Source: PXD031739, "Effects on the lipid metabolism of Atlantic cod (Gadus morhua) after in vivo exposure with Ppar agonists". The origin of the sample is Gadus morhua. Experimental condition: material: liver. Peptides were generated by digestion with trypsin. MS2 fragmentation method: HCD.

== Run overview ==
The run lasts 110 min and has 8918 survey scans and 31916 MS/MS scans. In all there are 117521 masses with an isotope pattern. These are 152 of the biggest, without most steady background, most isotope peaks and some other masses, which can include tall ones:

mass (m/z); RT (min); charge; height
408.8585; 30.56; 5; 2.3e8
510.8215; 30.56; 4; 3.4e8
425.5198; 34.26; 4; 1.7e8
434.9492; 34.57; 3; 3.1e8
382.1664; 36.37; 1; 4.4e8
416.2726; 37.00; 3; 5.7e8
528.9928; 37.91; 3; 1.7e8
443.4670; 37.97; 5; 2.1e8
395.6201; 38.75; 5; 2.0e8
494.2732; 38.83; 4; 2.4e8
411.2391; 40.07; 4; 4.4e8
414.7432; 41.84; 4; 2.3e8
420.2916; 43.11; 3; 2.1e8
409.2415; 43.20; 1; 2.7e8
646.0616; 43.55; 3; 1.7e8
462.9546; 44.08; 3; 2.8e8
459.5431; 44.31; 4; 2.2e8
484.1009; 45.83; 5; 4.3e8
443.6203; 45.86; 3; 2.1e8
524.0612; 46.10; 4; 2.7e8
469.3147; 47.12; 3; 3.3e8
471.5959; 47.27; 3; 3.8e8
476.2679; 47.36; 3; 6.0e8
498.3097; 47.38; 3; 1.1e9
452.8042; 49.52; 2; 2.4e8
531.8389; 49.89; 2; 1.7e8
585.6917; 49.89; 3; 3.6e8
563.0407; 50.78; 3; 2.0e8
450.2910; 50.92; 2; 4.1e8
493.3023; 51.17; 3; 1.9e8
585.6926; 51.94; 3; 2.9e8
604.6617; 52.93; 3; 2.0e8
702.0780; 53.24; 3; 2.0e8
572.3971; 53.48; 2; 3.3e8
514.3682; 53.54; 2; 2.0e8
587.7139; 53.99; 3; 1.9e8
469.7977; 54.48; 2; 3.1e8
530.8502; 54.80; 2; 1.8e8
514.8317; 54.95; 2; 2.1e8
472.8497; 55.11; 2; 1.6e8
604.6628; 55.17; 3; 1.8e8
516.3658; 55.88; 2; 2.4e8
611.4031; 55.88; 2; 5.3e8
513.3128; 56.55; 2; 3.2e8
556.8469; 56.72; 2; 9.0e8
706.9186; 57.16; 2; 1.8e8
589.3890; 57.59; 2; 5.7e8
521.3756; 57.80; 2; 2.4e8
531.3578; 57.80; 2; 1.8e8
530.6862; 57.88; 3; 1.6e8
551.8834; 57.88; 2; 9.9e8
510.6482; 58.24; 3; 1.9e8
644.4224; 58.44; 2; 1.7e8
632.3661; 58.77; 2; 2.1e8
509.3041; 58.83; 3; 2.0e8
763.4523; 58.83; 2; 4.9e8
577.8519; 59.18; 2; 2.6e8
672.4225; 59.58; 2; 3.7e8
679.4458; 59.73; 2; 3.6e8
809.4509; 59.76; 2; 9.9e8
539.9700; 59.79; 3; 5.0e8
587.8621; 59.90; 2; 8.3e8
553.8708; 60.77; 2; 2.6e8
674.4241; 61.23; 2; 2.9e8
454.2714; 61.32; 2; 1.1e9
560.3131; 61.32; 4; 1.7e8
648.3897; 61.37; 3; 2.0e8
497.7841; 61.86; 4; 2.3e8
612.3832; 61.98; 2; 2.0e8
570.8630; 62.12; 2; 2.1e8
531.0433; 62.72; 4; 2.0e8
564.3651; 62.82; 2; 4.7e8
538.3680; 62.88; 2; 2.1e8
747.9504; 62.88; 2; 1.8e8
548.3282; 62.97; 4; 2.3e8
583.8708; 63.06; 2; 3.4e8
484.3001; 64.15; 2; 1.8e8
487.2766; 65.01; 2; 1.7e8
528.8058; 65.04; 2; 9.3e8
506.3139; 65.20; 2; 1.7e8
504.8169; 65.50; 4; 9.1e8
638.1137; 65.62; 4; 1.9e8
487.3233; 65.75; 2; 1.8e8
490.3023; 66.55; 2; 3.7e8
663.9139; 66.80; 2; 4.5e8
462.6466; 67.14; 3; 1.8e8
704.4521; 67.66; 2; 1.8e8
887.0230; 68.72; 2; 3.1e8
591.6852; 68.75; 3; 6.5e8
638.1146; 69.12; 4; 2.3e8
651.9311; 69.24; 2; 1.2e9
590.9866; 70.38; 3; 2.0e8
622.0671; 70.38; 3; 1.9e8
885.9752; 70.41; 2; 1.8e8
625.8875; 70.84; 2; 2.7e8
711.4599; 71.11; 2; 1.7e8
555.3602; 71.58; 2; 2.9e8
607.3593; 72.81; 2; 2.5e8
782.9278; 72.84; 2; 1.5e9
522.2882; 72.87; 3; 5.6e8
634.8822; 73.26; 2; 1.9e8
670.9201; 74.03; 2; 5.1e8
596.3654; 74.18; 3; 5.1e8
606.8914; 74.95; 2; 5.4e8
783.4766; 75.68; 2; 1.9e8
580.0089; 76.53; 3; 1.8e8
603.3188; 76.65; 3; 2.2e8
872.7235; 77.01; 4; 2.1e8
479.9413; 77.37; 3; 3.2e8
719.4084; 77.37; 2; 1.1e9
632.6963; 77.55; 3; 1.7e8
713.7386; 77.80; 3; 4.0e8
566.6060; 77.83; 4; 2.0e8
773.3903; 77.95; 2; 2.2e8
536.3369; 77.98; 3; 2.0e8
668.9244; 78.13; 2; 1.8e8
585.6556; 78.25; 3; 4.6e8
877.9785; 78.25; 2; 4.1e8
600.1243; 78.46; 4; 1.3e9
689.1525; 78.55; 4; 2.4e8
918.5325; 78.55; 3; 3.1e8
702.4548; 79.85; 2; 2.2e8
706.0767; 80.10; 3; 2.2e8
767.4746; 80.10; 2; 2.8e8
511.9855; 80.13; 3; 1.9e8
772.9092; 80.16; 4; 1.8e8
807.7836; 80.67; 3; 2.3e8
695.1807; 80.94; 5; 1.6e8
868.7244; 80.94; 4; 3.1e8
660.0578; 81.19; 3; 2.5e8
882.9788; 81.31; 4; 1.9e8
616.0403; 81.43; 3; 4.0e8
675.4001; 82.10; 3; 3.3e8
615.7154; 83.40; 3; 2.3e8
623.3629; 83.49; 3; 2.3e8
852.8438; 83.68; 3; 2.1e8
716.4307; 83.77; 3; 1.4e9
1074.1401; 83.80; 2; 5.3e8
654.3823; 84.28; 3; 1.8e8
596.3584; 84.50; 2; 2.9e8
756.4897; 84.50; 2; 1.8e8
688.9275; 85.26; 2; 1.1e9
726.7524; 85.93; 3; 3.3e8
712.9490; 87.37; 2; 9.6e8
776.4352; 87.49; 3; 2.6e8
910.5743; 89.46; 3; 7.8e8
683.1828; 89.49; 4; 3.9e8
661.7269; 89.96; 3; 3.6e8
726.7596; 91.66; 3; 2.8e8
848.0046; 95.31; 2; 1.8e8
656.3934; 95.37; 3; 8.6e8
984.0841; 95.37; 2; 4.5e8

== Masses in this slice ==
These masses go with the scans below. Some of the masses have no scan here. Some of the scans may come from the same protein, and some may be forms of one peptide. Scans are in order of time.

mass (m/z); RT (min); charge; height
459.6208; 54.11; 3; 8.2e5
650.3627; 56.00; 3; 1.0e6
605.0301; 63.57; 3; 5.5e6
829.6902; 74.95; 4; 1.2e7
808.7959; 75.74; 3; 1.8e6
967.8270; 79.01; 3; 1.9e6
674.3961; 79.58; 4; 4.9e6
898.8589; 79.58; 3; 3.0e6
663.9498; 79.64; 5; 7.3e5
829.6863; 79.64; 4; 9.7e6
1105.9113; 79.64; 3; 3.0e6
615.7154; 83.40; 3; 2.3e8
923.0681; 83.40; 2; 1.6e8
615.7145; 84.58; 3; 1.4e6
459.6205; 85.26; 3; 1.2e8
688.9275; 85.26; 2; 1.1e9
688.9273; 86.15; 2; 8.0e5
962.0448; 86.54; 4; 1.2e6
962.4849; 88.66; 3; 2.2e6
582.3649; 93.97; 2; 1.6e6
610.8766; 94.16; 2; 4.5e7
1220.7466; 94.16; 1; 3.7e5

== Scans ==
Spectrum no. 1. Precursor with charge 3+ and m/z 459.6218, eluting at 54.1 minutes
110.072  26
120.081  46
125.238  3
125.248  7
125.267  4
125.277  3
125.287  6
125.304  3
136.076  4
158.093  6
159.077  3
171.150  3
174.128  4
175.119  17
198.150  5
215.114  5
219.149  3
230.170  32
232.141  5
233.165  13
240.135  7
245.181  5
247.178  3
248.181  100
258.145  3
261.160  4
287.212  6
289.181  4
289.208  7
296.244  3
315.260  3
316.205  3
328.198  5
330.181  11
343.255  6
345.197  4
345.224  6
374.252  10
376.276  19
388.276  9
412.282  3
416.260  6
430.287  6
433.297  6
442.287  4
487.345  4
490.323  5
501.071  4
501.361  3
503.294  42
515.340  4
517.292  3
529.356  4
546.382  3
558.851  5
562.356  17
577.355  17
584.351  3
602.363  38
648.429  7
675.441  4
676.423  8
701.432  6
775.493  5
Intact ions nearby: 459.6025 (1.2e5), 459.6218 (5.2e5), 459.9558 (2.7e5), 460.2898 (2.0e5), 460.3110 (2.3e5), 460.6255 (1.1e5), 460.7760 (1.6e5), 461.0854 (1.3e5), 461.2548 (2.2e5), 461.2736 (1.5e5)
Labelled peaks: 175.119 = y1, 232.141 = y2, 345.224 = y3, 416.260 = y4, 503.294 = y5, 602.363 = y6, 701.432 = y7, 490.323 = b2, 577.355 = b3, 676.423 = b4, 775.493 = b5, 158.093 = y1-NH3, 215.114 = y2-NH3, 328.198 = y3-NH3, 584.351 = y6-H2O, 648.429 = a4, 240.135 = internal-VSA-H2O, 258.145 = internal-VSA, 120.081 = immonium F, 230.170 = cleaved tag
Ranking:
* (+229.16)-FLSVVVSALGR (prob. 98%)
From: Hemoglobin subunit beta-2 (hbb2, P84611) (or a close relative)

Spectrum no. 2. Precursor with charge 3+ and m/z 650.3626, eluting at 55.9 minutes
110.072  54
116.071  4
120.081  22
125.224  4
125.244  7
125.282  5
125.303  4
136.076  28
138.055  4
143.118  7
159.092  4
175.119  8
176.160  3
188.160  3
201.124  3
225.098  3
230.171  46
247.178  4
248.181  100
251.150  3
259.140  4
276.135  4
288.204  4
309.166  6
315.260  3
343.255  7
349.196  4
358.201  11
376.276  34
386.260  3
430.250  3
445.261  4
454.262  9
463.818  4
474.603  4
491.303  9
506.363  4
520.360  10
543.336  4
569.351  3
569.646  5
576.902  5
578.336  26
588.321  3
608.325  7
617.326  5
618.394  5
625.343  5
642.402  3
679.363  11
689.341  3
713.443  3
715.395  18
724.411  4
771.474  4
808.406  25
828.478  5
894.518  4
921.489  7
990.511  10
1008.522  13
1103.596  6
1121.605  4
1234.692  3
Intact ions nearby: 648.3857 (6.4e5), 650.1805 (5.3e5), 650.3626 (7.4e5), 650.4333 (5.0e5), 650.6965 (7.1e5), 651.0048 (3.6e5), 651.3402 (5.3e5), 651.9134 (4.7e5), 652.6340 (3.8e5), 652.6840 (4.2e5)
Labelled peaks: 376.276 = y1, 491.303 = y2, 578.336 = y3, 715.395 = y4, 358.201 = y4(2+), 828.478 = y5, 445.261 = b2, 608.325 = b3, 679.363 = b4, 808.406 = b5, 921.489 = b6, 1008.522 = b7, 1121.605 = b8, 1234.692 = b9, 349.196 = y4-H2O(2+), 990.511 = b7-H2O, 1103.596 = b8-H2O, 201.124 = internal-LS, 225.098 = internal-HS, 251.150 = internal-LH, 110.072 = immonium H, 136.076 = immonium Y, 230.171 = cleaved tag
Ranking:
* (+229.16)-NTYAELSLLHSDK(+229.16) (prob. 99%)
From: Hemoglobin subunit beta-2 (hbb2, P84611) (or a close relative)

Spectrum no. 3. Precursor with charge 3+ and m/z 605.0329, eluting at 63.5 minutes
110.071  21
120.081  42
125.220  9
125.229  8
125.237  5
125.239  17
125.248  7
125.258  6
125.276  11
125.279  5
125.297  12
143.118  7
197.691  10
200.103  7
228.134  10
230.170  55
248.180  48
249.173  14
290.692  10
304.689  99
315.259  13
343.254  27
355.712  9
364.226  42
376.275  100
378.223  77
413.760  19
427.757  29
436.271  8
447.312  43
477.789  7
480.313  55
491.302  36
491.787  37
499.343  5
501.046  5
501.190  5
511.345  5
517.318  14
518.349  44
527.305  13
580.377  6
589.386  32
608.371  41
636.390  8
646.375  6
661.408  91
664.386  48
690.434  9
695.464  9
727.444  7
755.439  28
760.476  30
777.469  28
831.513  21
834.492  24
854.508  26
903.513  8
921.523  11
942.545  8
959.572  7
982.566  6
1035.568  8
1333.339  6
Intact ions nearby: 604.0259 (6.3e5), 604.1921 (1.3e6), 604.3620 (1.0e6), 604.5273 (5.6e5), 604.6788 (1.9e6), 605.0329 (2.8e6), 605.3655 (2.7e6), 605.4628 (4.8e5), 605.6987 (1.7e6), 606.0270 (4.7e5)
Labelled peaks: 376.275 = y1, 491.302 = y2, 661.408 = y4, 760.476 = y5, 831.513 = y6, 959.572 = y7, 343.254 = b1, 480.313 = b2, 608.371 = b3, 304.689 = b3(2+), 755.439 = b4, 378.223 = b4(2+), 854.508 = b5, 427.757 = b5(2+), 982.566 = b6, 491.787 = b6(2+), 527.305 = b7(2+), 942.545 = y7-NH3, 315.259 = a1, 580.377 = a3, 727.444 = a4, 200.103 = internal-QA, 228.134 = internal-VQ, 110.071 = immonium H, 120.081 = immonium F, 230.170 = cleaved tag
Ranking:
* (+229.16)-IHQFVQAVGLDK(+229.16) (prob. 90%)
From: Abhydrolase domain containing 6, acylglycerol lipase (A0A8C4ZBK3)

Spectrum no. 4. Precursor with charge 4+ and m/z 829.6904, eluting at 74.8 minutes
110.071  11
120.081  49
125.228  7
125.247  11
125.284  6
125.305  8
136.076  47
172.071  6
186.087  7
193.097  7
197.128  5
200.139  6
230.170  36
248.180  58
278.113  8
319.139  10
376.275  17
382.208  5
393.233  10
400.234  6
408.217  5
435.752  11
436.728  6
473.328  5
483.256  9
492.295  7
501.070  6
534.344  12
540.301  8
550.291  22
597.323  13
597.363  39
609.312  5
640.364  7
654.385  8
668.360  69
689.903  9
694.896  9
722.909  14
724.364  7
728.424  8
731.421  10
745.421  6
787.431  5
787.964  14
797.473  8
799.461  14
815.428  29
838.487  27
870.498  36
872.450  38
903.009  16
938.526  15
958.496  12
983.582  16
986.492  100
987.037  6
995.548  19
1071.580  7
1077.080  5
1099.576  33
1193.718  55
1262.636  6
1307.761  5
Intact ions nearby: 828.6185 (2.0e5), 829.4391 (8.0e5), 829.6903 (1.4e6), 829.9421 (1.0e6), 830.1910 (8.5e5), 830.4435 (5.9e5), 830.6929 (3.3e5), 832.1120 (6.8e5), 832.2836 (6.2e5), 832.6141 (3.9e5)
Labelled peaks: 376.275 = y1, 534.344 = y3, 728.424 = y4, 799.461 = y5, 400.234 = y5(2+), 870.498 = y6, 435.752 = y6(2+), 983.582 = y7, 492.295 = y7(2+), 1193.718 = y9, 597.363 = y9(2+), 1307.761 = y10, 654.385 = y10(2+), 689.903 = y11(2+), 393.233 = b1, 540.301 = b2, 597.323 = b3, 668.360 = b4, 815.428 = b5, 872.450 = b6, 986.492 = b7, 1099.576 = b8, 1262.636 = b9, 640.364 = a4, 787.431 = a5, 958.496 = a7, 1071.580 = a8, 172.071 = internal-GN, 186.087 = internal-NA, 278.113 = internal-YN, 319.139 = internal-FGN, 110.071 = immonium H, 120.081 = immonium F, 136.076 = immonium Y, 230.170 = cleaved tag
Ranking:
* (+229.16)-YFGAFGNLYNAETIM(+15.99)ANPLIAAH(+57.02)GTK(+229.16) (prob. 75%)
From: Hemoglobin subunit beta-2 (hbb2, P84611) (or a close relative), if the peptide is right

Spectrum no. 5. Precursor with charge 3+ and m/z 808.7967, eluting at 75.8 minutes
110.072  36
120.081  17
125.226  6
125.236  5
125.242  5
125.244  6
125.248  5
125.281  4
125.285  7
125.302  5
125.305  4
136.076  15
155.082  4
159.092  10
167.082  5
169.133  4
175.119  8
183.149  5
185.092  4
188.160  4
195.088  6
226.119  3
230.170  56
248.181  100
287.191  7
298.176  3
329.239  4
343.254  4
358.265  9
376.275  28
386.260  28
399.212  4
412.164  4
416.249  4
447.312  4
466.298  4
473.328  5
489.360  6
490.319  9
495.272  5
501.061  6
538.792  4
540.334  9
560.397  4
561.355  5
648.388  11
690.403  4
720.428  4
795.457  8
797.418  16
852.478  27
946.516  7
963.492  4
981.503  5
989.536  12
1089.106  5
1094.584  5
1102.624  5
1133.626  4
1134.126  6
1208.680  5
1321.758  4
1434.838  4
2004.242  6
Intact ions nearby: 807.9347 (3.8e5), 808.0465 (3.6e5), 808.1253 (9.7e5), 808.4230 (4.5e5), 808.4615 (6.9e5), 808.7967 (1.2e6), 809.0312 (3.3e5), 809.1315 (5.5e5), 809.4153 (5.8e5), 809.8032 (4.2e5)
Labelled peaks: 376.275 = y1, 490.319 = y2, 561.355 = y3, 648.388 = y4, 795.457 = y5, 852.478 = y6, 989.536 = y7, 495.272 = y7(2+), 1102.624 = y8, 287.191 = b1, 386.260 = b2, 540.334 = b4, 797.418 = b6, 981.503 = b8, 1094.584 = b9, 963.492 = b8-H2O, 358.265 = a2, 298.176 = internal-PSL, 412.164 = internal-PGPC(+57.02), 110.072 = immonium H, 120.081 = immonium F, 230.170 = cleaved tag
Ranking:
* (+229.16)-GVPGPC(+57.02)PSLLLLHGFSANK(+229.16) via the M+2 peak (prob. 99%)
From: Abhydrolase domain containing 6, acylglycerol lipase (A0A8C4ZBK3)

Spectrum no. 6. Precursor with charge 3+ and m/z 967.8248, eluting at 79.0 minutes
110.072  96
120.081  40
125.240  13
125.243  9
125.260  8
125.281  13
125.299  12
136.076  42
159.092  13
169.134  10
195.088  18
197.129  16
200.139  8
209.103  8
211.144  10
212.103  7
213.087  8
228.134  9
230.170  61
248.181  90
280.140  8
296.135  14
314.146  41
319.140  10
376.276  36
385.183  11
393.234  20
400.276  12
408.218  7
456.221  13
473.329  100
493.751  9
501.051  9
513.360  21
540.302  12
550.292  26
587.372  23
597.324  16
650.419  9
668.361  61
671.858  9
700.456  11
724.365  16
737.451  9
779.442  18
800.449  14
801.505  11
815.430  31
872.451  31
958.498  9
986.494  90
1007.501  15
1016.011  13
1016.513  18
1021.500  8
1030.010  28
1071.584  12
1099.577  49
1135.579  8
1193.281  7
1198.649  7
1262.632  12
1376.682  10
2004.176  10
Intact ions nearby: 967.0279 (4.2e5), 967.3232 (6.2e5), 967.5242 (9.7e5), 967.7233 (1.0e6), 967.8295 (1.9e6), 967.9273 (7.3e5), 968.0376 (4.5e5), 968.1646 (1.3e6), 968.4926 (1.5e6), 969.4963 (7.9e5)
Labelled peaks: 314.146 = y3, 385.183 = y4, 456.221 = y5, 779.442 = y8, 393.234 = b1, 540.302 = b2, 597.324 = b3, 668.361 = b4, 815.430 = b5, 872.451 = b6, 986.494 = b7, 1099.577 = b8, 1262.632 = b9, 1376.682 = b10, 296.135 = y3-H2O, 958.498 = a7, 1071.584 = a8, 195.088 = internal-HG, 200.139 = internal-NL-CO, 209.103 = internal-AH, 211.144 = internal-PL, 212.103 = internal-NP, 228.134 = internal-NL, 280.140 = internal-AAH, 319.140 = internal-FGN, 110.072 = immonium H, 120.081 = immonium F, 136.076 = immonium Y, 230.170 = cleaved tag
Ranking:
* (+229.16)-YFGAFGNLYNAETIM(+15.99)ANPLIAAHGT (prob. 99%)
From: Hemoglobin subunit beta-2 (hbb2, P84611) (or a close relative)

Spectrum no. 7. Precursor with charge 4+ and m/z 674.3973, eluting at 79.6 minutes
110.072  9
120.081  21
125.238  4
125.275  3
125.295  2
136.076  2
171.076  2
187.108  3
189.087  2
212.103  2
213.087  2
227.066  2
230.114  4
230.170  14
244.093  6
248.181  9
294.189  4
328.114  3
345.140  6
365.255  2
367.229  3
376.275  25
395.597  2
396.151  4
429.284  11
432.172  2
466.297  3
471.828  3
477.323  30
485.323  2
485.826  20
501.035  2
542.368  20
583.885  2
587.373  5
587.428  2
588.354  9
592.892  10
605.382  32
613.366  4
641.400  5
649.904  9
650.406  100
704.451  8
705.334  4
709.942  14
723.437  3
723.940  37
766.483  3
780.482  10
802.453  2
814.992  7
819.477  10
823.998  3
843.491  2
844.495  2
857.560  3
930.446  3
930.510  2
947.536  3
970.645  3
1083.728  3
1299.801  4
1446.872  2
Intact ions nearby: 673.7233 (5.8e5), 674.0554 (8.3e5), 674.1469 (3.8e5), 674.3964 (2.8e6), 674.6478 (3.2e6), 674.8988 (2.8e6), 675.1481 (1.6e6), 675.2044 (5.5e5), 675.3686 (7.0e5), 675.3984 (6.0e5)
Labelled peaks: 376.275 = y1, 477.323 = y2, 605.382 = y3, 704.451 = y4, 819.477 = y5, 947.536 = y6, 587.428 = b1, 365.255 = b3(2+), 857.560 = b4, 429.284 = b4(2+), 970.645 = b5, 485.826 = b5(2+), 1083.728 = b6, 542.368 = b6(2+), 592.892 = b7(2+), 1299.801 = b8, 650.406 = b8(2+), 1446.872 = b9, 723.940 = b9(2+), 780.482 = b10(2+), 823.998 = b11(2+), 587.373 = y3-H2O, 588.354 = y3-NH3, 294.189 = y3-H2O(2+), 802.453 = y5-NH3, 930.510 = y6-NH3, 583.885 = b7-H2O(2+), 641.400 = b8-H2O(2+), 814.992 = b11-H2O(2+), 171.076 = internal-ST-H2O, 189.087 = internal-ST, 212.103 = internal-TQ-H2O, 230.114 = internal-TQ, 244.093 = internal-QD, 345.140 = internal-TQD, 432.172 = internal-STQD, 120.081 = immonium F, 230.170 = cleaved tag
Ranking:
* (+229.16)-K(+229.16)AAQLLTDFLSTQDVQTK(+229.16) (prob. 99%)
From: Abhydrolase domain containing 6, acylglycerol lipase (A0A8C4ZBK3)

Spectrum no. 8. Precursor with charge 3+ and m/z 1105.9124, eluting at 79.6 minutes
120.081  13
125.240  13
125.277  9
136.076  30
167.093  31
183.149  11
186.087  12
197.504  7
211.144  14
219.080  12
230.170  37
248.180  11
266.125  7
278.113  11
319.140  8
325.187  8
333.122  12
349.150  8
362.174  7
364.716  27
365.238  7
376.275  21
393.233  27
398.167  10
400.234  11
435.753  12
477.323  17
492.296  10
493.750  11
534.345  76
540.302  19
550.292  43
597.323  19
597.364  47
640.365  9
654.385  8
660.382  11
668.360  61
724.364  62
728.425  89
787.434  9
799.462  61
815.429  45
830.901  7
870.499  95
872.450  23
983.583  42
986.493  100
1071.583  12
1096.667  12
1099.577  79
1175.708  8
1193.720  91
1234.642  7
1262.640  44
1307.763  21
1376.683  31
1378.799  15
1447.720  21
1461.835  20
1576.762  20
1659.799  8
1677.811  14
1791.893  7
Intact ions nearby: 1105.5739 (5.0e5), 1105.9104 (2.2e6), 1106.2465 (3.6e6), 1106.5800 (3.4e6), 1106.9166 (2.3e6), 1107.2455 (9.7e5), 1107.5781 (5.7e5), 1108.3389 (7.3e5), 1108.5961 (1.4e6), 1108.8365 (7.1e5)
Compared with scan 6, this peptide measures about 414.26 Da heavier. Recurring here: that scan's b3, b4, b5, b6, b7, b8, b9 and b10. Moved by the same mass: that scan's y3 to 728.425 (y4 here), y4 to 799.462 (y5 here), y5 to 870.499 (y6 here), y8 to 1193.720 (y9 here).
Labelled peaks: 376.275 = y1, 477.323 = y2, 534.345 = y3, 728.425 = y4, 364.716 = y4(2+), 799.462 = y5, 400.234 = y5(2+), 870.499 = y6, 435.753 = y6(2+), 983.583 = y7, 492.296 = y7(2+), 1096.667 = y8, 1193.720 = y9, 597.364 = y9(2+), 1307.763 = y10, 654.385 = y10(2+), 1378.799 = y11, 393.233 = b1, 540.302 = b2, 597.323 = b3, 668.360 = b4, 815.429 = b5, 872.450 = b6, 986.493 = b7, 1099.577 = b8, 1262.640 = b9, 1376.683 = b10, 1447.720 = b11, 1576.762 = b12, 1677.811 = b13, 1175.708 = y9-H2O, 1461.835 = y12-CH4SO, 1659.799 = b13-H2O, 365.238 = a1, 640.365 = a4, 787.434 = a5, 1071.583 = a8, 1234.642 = a9, 183.149 = internal-PL-CO, 186.087 = internal-NA, 211.144 = internal-PL, 219.080 = internal-M(+15.99)A, 266.125 = internal-AH(+57.02), 278.113 = internal-YN, 319.140 = internal-FGN, 325.187 = internal-NPL, 333.122 = internal-M(+15.99)AN, 349.150 = internal-YNA, 362.174 = internal-TIM(+15.99), 660.382 = internal-PLIAAH(+57.02), 120.081 = immonium F, 136.076 = immonium Y, 230.170 = cleaved tag
Ranking:
* (+229.16)-YFGAFGNLYNAETIM(+15.99)ANPLIAAH(+57.02)GTK(+229.16) (prob. 90%)
From: Hemoglobin subunit beta-2 (hbb2, P84611) (or a close relative)

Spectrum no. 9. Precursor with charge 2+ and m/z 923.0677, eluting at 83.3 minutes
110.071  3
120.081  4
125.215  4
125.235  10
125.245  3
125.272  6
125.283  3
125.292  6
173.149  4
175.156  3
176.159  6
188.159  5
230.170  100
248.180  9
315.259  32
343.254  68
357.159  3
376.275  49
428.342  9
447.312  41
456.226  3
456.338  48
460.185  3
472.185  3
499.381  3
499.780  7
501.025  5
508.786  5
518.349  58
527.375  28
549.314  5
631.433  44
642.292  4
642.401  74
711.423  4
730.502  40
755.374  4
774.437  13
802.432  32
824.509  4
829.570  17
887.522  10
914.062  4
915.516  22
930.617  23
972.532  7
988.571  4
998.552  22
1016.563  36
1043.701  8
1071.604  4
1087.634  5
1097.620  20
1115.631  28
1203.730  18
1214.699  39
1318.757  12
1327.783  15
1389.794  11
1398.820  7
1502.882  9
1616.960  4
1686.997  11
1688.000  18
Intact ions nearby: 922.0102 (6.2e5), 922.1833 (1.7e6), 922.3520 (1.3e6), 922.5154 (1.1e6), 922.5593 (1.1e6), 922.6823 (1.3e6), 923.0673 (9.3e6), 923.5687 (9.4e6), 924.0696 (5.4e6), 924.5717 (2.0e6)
Labelled peaks: 376.275 = y1, 447.312 = y2, 518.349 = y3, 631.433 = y4, 730.502 = y5, 829.570 = y6, 930.617 = y7, 1043.701 = y8, 1203.730 = y9, 1318.757 = y10, 1389.794 = y11, 1502.882 = y12, 343.254 = b1, 456.338 = b2, 527.375 = b3, 642.401 = b4, 802.432 = b5, 915.516 = b6, 1016.563 = b7, 1115.631 = b8, 1214.699 = b9, 1327.783 = b10, 1398.820 = b11, 998.552 = b7-H2O, 1097.620 = b8-H2O, 315.259 = a1, 428.342 = a2, 499.381 = a3, 774.437 = a5, 887.522 = a6, 988.571 = a7, 1087.634 = a8, 914.062 = p-H2O(2+), 460.185 = internal-LADC(+57.02), 230.170 = cleaved tag
Ranking:
* (+229.16)-LLADC(+57.02)LTVVIAAK(+229.16) (prob. 99%)
From: Hemoglobin subunit beta-2 (hbb2, P84611) (or a close relative)

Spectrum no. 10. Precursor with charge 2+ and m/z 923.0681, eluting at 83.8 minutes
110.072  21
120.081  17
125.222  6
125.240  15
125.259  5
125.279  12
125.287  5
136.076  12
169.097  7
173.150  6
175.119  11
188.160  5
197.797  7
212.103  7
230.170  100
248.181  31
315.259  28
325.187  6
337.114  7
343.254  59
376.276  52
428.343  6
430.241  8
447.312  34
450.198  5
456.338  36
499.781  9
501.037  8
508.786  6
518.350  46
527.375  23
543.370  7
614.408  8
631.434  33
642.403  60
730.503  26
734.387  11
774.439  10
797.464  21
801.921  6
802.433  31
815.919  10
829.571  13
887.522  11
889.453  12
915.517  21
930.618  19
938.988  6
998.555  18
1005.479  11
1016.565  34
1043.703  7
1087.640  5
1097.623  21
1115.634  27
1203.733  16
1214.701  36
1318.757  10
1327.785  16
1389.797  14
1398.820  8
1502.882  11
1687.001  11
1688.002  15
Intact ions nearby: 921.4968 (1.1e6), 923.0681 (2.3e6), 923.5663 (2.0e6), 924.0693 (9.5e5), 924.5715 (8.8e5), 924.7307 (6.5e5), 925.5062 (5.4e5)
Same precursor as scan 9. Recurring here: that scan's y5, y6, y7, y8, y9, y10, y11 and y12.
Labelled peaks: 376.276 = y1, 447.312 = y2, 518.350 = y3, 631.434 = y4, 730.503 = y5, 829.571 = y6, 930.618 = y7, 1043.703 = y8, 1203.733 = y9, 1318.757 = y10, 1389.797 = y11, 1502.882 = y12, 343.254 = b1, 456.338 = b2, 527.375 = b3, 642.403 = b4, 802.433 = b5, 915.517 = b6, 1016.565 = b7, 1115.634 = b8, 1214.701 = b9, 1327.785 = b10, 1398.820 = b11, 614.408 = y4-NH3, 998.555 = b7-H2O, 1097.623 = b8-H2O, 315.259 = a1, 428.343 = a2, 774.439 = a5, 887.522 = a6, 1087.640 = a8, 230.170 = cleaved tag
Ranking:
* (+229.16)-LLADC(+57.02)LTVVIAAK(+229.16) (prob. 99%)
From: Hemoglobin subunit beta-2 (hbb2, P84611) (or a close relative)

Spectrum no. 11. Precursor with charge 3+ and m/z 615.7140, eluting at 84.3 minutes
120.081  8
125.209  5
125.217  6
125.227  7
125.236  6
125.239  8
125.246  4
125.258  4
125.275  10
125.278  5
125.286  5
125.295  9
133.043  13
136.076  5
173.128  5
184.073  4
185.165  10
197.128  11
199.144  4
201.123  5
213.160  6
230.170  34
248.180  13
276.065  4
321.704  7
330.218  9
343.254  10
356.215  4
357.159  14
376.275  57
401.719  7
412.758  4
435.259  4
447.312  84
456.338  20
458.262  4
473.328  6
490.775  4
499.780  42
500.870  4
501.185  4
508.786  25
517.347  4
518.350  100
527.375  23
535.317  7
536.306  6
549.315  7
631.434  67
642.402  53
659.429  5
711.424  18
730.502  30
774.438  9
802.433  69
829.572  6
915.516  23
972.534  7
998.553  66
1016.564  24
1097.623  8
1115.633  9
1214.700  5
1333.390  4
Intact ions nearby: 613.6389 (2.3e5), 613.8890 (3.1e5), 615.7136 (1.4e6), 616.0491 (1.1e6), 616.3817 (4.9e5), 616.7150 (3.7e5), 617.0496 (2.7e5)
Same neutral mass as scan 9, at another charge. Recurring here: scan 9's b8, b9, y1, y2, y3, y4, y5 and y6.
Labelled peaks: 376.275 = y1, 447.312 = y2, 518.350 = y3, 631.434 = y4, 730.502 = y5, 829.572 = y6, 343.254 = b1, 456.338 = b2, 527.375 = b3, 642.402 = b4, 802.433 = b5, 915.516 = b6, 1016.564 = b7, 1115.633 = b8, 1214.700 = b9, 998.553 = b7-H2O, 1097.623 = b8-H2O, 774.438 = a5, 173.128 = internal-TV-CO, 185.165 = internal-VI-CO, 199.144 = internal-VV, 201.123 = internal-TV, 213.160 = internal-VI, 276.065 = internal-DC(+57.02), 133.043 = immonium C(cam), 230.170 = cleaved tag
Ranking:
* (+229.16)-LLADC(+57.02)LTVVIAAK(+229.16) (prob. 99%)
From: Hemoglobin subunit beta-2 (hbb2, P84611) (or a close relative)

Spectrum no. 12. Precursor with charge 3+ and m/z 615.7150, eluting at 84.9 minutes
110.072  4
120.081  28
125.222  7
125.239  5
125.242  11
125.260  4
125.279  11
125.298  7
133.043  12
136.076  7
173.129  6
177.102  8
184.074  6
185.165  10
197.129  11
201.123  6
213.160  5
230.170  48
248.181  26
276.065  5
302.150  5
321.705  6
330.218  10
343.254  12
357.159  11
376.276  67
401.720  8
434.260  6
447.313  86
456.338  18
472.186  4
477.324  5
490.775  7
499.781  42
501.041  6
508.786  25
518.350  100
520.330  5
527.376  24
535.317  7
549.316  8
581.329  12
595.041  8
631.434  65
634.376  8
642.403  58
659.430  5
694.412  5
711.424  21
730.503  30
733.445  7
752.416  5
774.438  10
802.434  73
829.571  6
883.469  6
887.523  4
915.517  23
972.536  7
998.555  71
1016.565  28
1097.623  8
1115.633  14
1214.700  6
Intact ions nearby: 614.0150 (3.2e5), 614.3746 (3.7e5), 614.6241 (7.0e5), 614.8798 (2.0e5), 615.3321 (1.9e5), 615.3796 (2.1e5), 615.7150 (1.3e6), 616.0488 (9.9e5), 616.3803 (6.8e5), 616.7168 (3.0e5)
Same neutral mass as scan 10, at another charge. Recurring here: that scan's b8, b9, y1, y2, y3, y4, y5 and y6.
Labelled peaks: 376.276 = y1, 447.313 = y2, 518.350 = y3, 631.434 = y4, 730.503 = y5, 829.571 = y6, 343.254 = b1, 456.338 = b2, 527.376 = b3, 642.403 = b4, 802.434 = b5, 915.517 = b6, 1016.565 = b7, 1115.633 = b8, 1214.700 = b9, 998.555 = b7-H2O, 1097.623 = b8-H2O, 774.438 = a5, 887.523 = a6, 173.129 = internal-TV-CO, 185.165 = internal-VI-CO, 201.123 = internal-TV, 213.160 = internal-VI, 276.065 = internal-DC(+57.02), 133.043 = immonium C(cam), 230.170 = cleaved tag
Ranking:
* (+229.16)-LLADC(+57.02)LTVVIAAK(+229.16) (prob. 99%)
From: Hemoglobin subunit beta-2 (hbb2, P84611) (or a close relative)

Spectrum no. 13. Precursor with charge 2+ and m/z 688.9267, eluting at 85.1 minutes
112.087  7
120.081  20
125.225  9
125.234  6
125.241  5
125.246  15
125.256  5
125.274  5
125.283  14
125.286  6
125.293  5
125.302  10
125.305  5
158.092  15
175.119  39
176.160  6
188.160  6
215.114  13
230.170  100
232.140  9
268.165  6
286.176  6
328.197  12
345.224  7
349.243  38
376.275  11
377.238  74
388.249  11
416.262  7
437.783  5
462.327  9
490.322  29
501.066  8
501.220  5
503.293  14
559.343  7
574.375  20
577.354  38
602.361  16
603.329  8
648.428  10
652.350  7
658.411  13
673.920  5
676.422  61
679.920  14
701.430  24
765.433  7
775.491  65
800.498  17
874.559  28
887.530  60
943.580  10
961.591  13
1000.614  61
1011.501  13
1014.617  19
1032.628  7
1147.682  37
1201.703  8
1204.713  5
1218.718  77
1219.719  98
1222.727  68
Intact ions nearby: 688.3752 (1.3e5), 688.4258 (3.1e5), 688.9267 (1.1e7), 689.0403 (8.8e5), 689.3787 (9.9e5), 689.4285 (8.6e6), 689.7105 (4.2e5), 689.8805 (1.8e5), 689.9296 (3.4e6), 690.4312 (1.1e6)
The same neutral mass as scan 1, at another charge, but 31 min later. Recurring here: scan 1's b5, y1, y2, y3, y4, y5, y6 and y7.
Labelled peaks: 175.119 = y1, 232.140 = y2, 345.224 = y3, 416.262 = y4, 503.293 = y5, 602.361 = y6, 701.430 = y7, 800.498 = y8, 887.530 = y9, 1000.614 = y10, 377.238 = b1, 490.322 = b2, 577.354 = b3, 676.422 = b4, 775.491 = b5, 874.559 = b6, 961.591 = b7, 1032.628 = b8, 158.092 = y1-NH3, 215.114 = y2-NH3, 328.197 = y3-NH3, 559.343 = b3-H2O, 658.411 = b4-H2O, 943.580 = b7-H2O, 1014.617 = b8-H2O, 349.243 = a1, 462.327 = a2, 648.428 = a4, 679.920 = p-H2O(2+), 268.165 = internal-SVV-H2O, 286.176 = internal-SVV, 112.087 = immonium R-NH3, 120.081 = immonium F, 230.170 = cleaved tag
Ranking:
* (+229.16)-FLSVVVSALGR (prob. 99%)
From: Hemoglobin subunit beta-2 (hbb2, P84611) (or a close relative)

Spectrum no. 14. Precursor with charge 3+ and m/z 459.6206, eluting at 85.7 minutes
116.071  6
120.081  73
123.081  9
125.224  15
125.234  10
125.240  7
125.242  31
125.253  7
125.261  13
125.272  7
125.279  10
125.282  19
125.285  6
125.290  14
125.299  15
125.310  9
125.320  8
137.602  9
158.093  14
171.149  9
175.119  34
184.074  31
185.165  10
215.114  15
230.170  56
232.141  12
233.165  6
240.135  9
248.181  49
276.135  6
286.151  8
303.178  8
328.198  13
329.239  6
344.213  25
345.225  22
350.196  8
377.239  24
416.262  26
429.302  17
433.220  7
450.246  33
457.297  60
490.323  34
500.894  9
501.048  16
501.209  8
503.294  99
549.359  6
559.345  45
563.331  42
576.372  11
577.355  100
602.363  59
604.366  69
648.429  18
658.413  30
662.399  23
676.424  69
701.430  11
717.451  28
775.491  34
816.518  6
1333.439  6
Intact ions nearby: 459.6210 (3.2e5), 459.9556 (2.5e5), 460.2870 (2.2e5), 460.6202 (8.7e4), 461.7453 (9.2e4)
The same neutral mass as scan 13, in a different charge state. The peaks in common include that scan's b5, y1, y2, y3, y4, y5, y6 and y7.
Labelled peaks: 175.119 = y1, 232.141 = y2, 345.225 = y3, 416.262 = y4, 503.294 = y5, 602.363 = y6, 701.430 = y7, 377.239 = b1, 490.323 = b2, 577.355 = b3, 676.424 = b4, 775.491 = b5, 158.093 = y1-NH3, 215.114 = y2-NH3, 328.198 = y3-NH3, 559.345 = b3-H2O, 658.413 = b4-H2O, 549.359 = a3, 648.429 = a4, 120.081 = immonium F, 230.170 = cleaved tag
Ranking:
* (+229.16)-FLSVVVSALGR (prob. 99%)
From: Hemoglobin subunit beta-2 (hbb2, P84611) (or a close relative)

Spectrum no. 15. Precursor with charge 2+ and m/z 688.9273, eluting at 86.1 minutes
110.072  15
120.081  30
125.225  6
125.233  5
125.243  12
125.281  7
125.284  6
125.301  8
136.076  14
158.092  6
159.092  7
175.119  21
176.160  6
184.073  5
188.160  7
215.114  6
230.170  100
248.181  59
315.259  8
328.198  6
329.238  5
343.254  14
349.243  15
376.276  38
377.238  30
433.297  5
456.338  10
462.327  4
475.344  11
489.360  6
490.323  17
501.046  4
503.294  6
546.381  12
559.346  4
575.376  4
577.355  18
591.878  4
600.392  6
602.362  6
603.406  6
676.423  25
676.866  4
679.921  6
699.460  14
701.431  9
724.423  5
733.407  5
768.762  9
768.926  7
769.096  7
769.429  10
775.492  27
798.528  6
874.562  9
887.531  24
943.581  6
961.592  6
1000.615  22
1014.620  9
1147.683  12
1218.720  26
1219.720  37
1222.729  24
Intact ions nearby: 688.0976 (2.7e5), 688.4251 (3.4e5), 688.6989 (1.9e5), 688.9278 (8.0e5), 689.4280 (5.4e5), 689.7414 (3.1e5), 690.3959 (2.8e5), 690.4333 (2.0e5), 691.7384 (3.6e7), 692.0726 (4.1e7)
Same neutral mass as scan 14, in a different charge state and at about the same time. Shared peaks include that scan's b2, b3, b4, b5, y1, y5, y6 and y7.
Labelled peaks: 175.119 = y1, 503.294 = y5, 602.362 = y6, 701.431 = y7, 887.531 = y9, 1000.615 = y10, 377.238 = b1, 490.323 = b2, 577.355 = b3, 676.423 = b4, 775.492 = b5, 874.562 = b6, 961.592 = b7, 158.092 = y1-NH3, 215.114 = y2-NH3, 328.198 = y3-NH3, 559.346 = b3-H2O, 943.581 = b7-H2O, 1014.620 = b8-H2O, 349.243 = a1, 462.327 = a2, 679.921 = p-H2O(2+), 120.081 = immonium F, 230.170 = cleaved tag
Ranking:
* (+229.16)-FLSVVVSALGR (prob. 99%)
From: Hemoglobin subunit beta-2 (hbb2, P84611) (or a close relative)

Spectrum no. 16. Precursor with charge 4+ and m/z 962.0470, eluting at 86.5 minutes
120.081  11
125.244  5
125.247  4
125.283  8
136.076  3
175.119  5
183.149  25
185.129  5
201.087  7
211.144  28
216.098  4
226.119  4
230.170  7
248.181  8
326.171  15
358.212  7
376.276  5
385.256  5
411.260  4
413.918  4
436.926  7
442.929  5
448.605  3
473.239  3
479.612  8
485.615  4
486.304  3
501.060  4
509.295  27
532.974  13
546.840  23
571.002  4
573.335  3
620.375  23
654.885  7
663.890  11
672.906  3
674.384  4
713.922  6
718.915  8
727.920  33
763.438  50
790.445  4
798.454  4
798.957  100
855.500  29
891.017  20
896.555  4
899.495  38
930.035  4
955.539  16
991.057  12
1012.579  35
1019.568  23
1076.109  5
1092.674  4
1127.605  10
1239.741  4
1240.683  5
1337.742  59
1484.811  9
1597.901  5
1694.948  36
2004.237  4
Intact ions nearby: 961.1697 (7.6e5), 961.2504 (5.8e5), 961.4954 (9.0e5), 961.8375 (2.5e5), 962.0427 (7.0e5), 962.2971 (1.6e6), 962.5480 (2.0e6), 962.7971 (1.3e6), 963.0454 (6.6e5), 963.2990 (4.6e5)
Labelled peaks: 175.119 = y1, 385.256 = y3, 486.304 = y4, 573.335 = y5, 674.384 = y6, 899.495 = y8, 1012.579 = y9, 1127.605 = y10, 1240.683 = y11, 1337.742 = y12, 1484.811 = y13, 1597.901 = y14, 1694.948 = y15, 896.555 = b7, 1092.674 = b9, 546.840 = b9(2+), 1239.741 = b10, 620.375 = b10(2+), 663.890 = b11(2+), 727.920 = b12(2+), 763.438 = b13(2+), 798.957 = b14(2+), 855.500 = b15(2+), 891.017 = b16(2+), 955.539 = b17(2+), 991.057 = b18(2+), 1019.568 = b19(2+), 1076.109 = b20(2+), 654.885 = b11-H2O(2+), 718.915 = b12-H2O(2+), 790.445 = b14-NH3(2+), 183.149 = internal-LP-CO, 185.129 = internal-AL, 201.087 = internal-AE, 211.144 = internal-LP, 216.098 = internal-SQ, 226.119 = internal-PQ, 326.171 = internal-PLD, 358.212 = internal-PLF, 473.239 = internal-FPLD, 120.081 = immonium F, 230.170 = cleaved tag
Ranking:
* (+229.16)-GVRPVSAPVFSQAALAEAGLPLFPLDLPQTSTPLR (prob. 99%)
From: Protein 4.1 (A0A8C5A702)

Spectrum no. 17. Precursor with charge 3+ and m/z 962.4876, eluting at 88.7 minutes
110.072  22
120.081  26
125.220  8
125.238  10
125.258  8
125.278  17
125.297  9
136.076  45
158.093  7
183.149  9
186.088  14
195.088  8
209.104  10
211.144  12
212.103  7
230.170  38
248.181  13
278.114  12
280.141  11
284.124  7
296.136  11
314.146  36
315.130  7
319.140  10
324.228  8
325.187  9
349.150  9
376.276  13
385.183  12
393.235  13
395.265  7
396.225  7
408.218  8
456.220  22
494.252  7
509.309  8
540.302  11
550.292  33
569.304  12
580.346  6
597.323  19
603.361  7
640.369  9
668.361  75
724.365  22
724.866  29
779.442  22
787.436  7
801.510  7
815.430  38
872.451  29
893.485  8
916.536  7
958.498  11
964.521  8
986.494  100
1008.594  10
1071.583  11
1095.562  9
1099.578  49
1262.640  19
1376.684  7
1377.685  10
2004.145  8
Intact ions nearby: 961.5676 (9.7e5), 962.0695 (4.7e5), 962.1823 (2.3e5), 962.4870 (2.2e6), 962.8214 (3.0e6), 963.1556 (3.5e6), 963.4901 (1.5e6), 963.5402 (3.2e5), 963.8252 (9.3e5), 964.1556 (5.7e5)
Compared with scan 6, this peptide measures about 16.01 Da lighter. Shared peaks include scan 6's b7, b8, b9, b10, y3, y4, y5 and y8.
Labelled peaks: 314.146 = y3, 385.183 = y4, 456.220 = y5, 569.304 = y6, 779.442 = y8, 893.485 = y9, 964.521 = y10, 1095.562 = y11, 393.235 = b1, 540.302 = b2, 597.323 = b3, 668.361 = b4, 815.430 = b5, 872.451 = b6, 986.494 = b7, 1099.578 = b8, 1262.640 = b9, 1376.684 = b10, 296.136 = y3-H2O, 640.369 = a4, 787.436 = a5, 958.498 = a7, 1071.583 = a8, 158.093 = internal-NA-CO, 183.149 = internal-PL-CO, 186.088 = internal-NA, 195.088 = internal-HG, 209.104 = internal-AH, 211.144 = internal-PL, 212.103 = internal-NP, 278.114 = internal-YN, 280.141 = internal-AAH, 315.130 = internal-NAE, 319.140 = internal-FGN, 324.228 = internal-PLI, 325.187 = internal-NPL, 349.150 = internal-YNA, 395.265 = internal-PLIA, 396.225 = internal-ANPL, 603.361 = internal-PLIAAH, 110.072 = immonium H, 120.081 = immonium F, 136.076 = immonium Y, 230.170 = cleaved tag, 1377.685 = b10 M+1
Ranking:
* (+229.16)-YFGAFGNLYNAETIMANPLIAAHGT (prob. 99%)
From: Hemoglobin subunit beta-2 (hbb2, P84611) (or a close relative)

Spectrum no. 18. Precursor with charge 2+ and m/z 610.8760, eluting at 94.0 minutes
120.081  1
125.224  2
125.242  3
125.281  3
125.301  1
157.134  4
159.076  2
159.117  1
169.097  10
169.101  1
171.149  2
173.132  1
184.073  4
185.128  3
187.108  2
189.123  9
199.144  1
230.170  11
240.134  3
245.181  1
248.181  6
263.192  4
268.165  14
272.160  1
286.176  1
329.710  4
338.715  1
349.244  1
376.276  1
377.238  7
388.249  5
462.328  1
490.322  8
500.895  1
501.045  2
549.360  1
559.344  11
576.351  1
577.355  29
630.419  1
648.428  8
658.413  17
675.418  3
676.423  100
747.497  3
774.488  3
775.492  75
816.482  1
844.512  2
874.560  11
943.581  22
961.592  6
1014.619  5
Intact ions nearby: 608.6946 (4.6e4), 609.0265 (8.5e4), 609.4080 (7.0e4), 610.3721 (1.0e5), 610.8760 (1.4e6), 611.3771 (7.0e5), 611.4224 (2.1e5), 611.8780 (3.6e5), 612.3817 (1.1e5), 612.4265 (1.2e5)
Relative to scan 13, the neutral mass is about 156.10 Da lighter. The peaks in common include that scan's b1, b2, b3, b4, b5, b6 and b7. Moved by the same mass: that scan's y3 to 189.123 (y2 here), y10 to 844.512 (y9 here).
Labelled peaks: 189.123 = y2, 844.512 = y9, 377.238 = b1, 490.322 = b2, 577.355 = b3, 676.423 = b4, 775.492 = b5, 874.560 = b6, 961.592 = b7, 559.344 = b3-H2O, 658.413 = b4-H2O, 943.581 = b7-H2O, 1014.619 = b8-H2O, 349.244 = a1, 462.328 = a2, 549.360 = a3, 648.428 = a4, 747.497 = a5, 157.134 = internal-AL-CO, 159.076 = internal-SA, 169.097 = internal-SV-H2O, 171.149 = internal-VV-CO, 185.128 = internal-AL, 187.108 = internal-SV, 199.144 = internal-VV, 268.165 = internal-SVV-H2O, 272.160 = internal-SAL, 286.176 = internal-SVV, 120.081 = immonium F, 230.170 = cleaved tag
Ranking:
* (+229.16)-FLSVVVSALG (prob. 99%)
From: Hemoglobin subunit beta-2 (hbb2, P84611) (or a close relative)

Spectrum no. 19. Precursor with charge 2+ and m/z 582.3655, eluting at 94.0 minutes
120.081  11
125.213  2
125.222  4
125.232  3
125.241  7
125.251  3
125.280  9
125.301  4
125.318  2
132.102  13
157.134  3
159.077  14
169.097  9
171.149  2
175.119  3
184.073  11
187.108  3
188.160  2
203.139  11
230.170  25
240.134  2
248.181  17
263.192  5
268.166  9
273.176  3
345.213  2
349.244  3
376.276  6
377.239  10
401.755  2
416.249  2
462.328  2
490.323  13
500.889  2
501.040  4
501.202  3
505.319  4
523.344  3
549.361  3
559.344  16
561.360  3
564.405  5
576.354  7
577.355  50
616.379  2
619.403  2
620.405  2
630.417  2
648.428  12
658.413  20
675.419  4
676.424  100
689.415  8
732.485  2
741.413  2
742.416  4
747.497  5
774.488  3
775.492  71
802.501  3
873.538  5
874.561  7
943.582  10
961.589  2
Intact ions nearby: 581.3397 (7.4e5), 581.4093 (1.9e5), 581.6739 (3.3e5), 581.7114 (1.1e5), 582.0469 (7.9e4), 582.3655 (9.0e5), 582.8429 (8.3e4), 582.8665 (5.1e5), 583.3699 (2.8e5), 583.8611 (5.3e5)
Against scan 18, the neutral mass is about 57.02 Da lighter. Shared peaks include scan 18's b1, b2, b3, b4, b5, b6 and b7. Moved by the same mass: that scan's y2 to 132.102 (y1 here).
Labelled peaks: 132.102 = y1, 203.139 = y2, 377.239 = b1, 490.323 = b2, 577.355 = b3, 676.424 = b4, 775.492 = b5, 874.561 = b6, 961.589 = b7, 559.344 = b3-H2O, 658.413 = b4-H2O, 943.582 = b7-H2O, 349.244 = a1, 462.328 = a2, 549.361 = a3, 648.428 = a4, 747.497 = a5, 159.077 = internal-SA, 169.097 = internal-SV-H2O, 187.108 = internal-SV, 120.081 = immonium F, 230.170 = cleaved tag
Ranking:
* (+229.16)-FLSVVVSAL (prob. 99%)
From: Hemoglobin subunit beta-2 (hbb2, P84611) (or a close relative)

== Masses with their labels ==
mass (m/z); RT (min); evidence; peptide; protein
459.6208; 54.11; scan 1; (+229.16)-FLSVVVSALGR; hbb2 (or a close relative)
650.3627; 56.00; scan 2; (+229.16)-NTYAELSLLHSDK(+229.16); hbb2 (or a close relative)
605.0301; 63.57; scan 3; (+229.16)-IHQFVQAVGLDK(+229.16); Abhydrolase domain containing 6, acylglycerol lipase (A0A8C4ZBK3)
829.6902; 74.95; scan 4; (+229.16)-YFGAFGNLYNAETIM(+15.99)ANPLIAAH(+57.02)GTK(+229.16) (uncertain); hbb2 (or a close relative), if the peptide is right
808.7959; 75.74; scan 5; (+229.16)-GVPGPC(+57.02)PSLLLLHGFSANK(+229.16) via the M+2 peak; Abhydrolase domain containing 6, acylglycerol lipase (A0A8C4ZBK3)
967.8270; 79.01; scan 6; (+229.16)-YFGAFGNLYNAETIM(+15.99)ANPLIAAHGT; hbb2 (or a close relative)
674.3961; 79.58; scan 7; (+229.16)-K(+229.16)AAQLLTDFLSTQDVQTK(+229.16); Abhydrolase domain containing 6, acylglycerol lipase (A0A8C4ZBK3)
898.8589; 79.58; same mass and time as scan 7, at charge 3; (+229.16)-K(+229.16)AAQLLTDFLSTQDVQTK(+229.16); Abhydrolase domain containing 6, acylglycerol lipase (A0A8C4ZBK3)
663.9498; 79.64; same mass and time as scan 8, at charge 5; (+229.16)-YFGAFGNLYNAETIM(+15.99)ANPLIAAH(+57.02)GTK(+229.16); hbb2 (or a close relative)
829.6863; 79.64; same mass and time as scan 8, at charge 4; (+229.16)-YFGAFGNLYNAETIM(+15.99)ANPLIAAH(+57.02)GTK(+229.16); hbb2 (or a close relative)
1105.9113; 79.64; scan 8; (+229.16)-YFGAFGNLYNAETIM(+15.99)ANPLIAAH(+57.02)GTK(+229.16); hbb2 (or a close relative)
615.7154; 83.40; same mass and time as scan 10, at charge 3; (+229.16)-LLADC(+57.02)LTVVIAAK(+229.16); hbb2 (or a close relative)
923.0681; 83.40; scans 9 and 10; (+229.16)-LLADC(+57.02)LTVVIAAK(+229.16); hbb2 (or a close relative)
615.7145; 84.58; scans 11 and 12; (+229.16)-LLADC(+57.02)LTVVIAAK(+229.16); hbb2 (or a close relative)
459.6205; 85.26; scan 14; (+229.16)-FLSVVVSALGR; hbb2 (or a close relative)
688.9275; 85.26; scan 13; (+229.16)-FLSVVVSALGR; hbb2 (or a close relative)
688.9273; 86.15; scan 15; (+229.16)-FLSVVVSALGR; hbb2 (or a close relative)
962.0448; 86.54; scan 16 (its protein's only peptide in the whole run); (+229.16)-GVRPVSAPVFSQAALAEAGLPLFPLDLPQTSTPLR; Protein 4.1 (A0A8C5A702) (rests on one peptide)
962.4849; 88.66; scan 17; (+229.16)-YFGAFGNLYNAETIMANPLIAAHGT; hbb2 (or a close relative)
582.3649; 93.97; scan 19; (+229.16)-FLSVVVSAL; hbb2 (or a close relative)
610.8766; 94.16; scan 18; (+229.16)-FLSVVVSALG; hbb2 (or a close relative)
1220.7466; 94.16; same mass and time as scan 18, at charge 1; (+229.16)-FLSVVVSALG; hbb2 (or a close relative)

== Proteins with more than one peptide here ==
- Scans 1, 2, 6, 8, 9, 10, 11, 12, 13, 14, 15, 17, 18 and 19: 7 peptides of Hemoglobin subunit beta-2 (hbb2, P84611). These scans cover residues 42-67, 84-96, 106-118 and 134-144 of its 147 residues. 1 of the peptides could also come from a close relative. Scan 4 may belong here too.
- Scans 3, 5 and 7: 3 peptides of Abhydrolase domain containing 6, acylglycerol lipase (A0A8C4ZBK3). These scans cover residues 148-166, 210-221 and 399-416 of its 419 residues.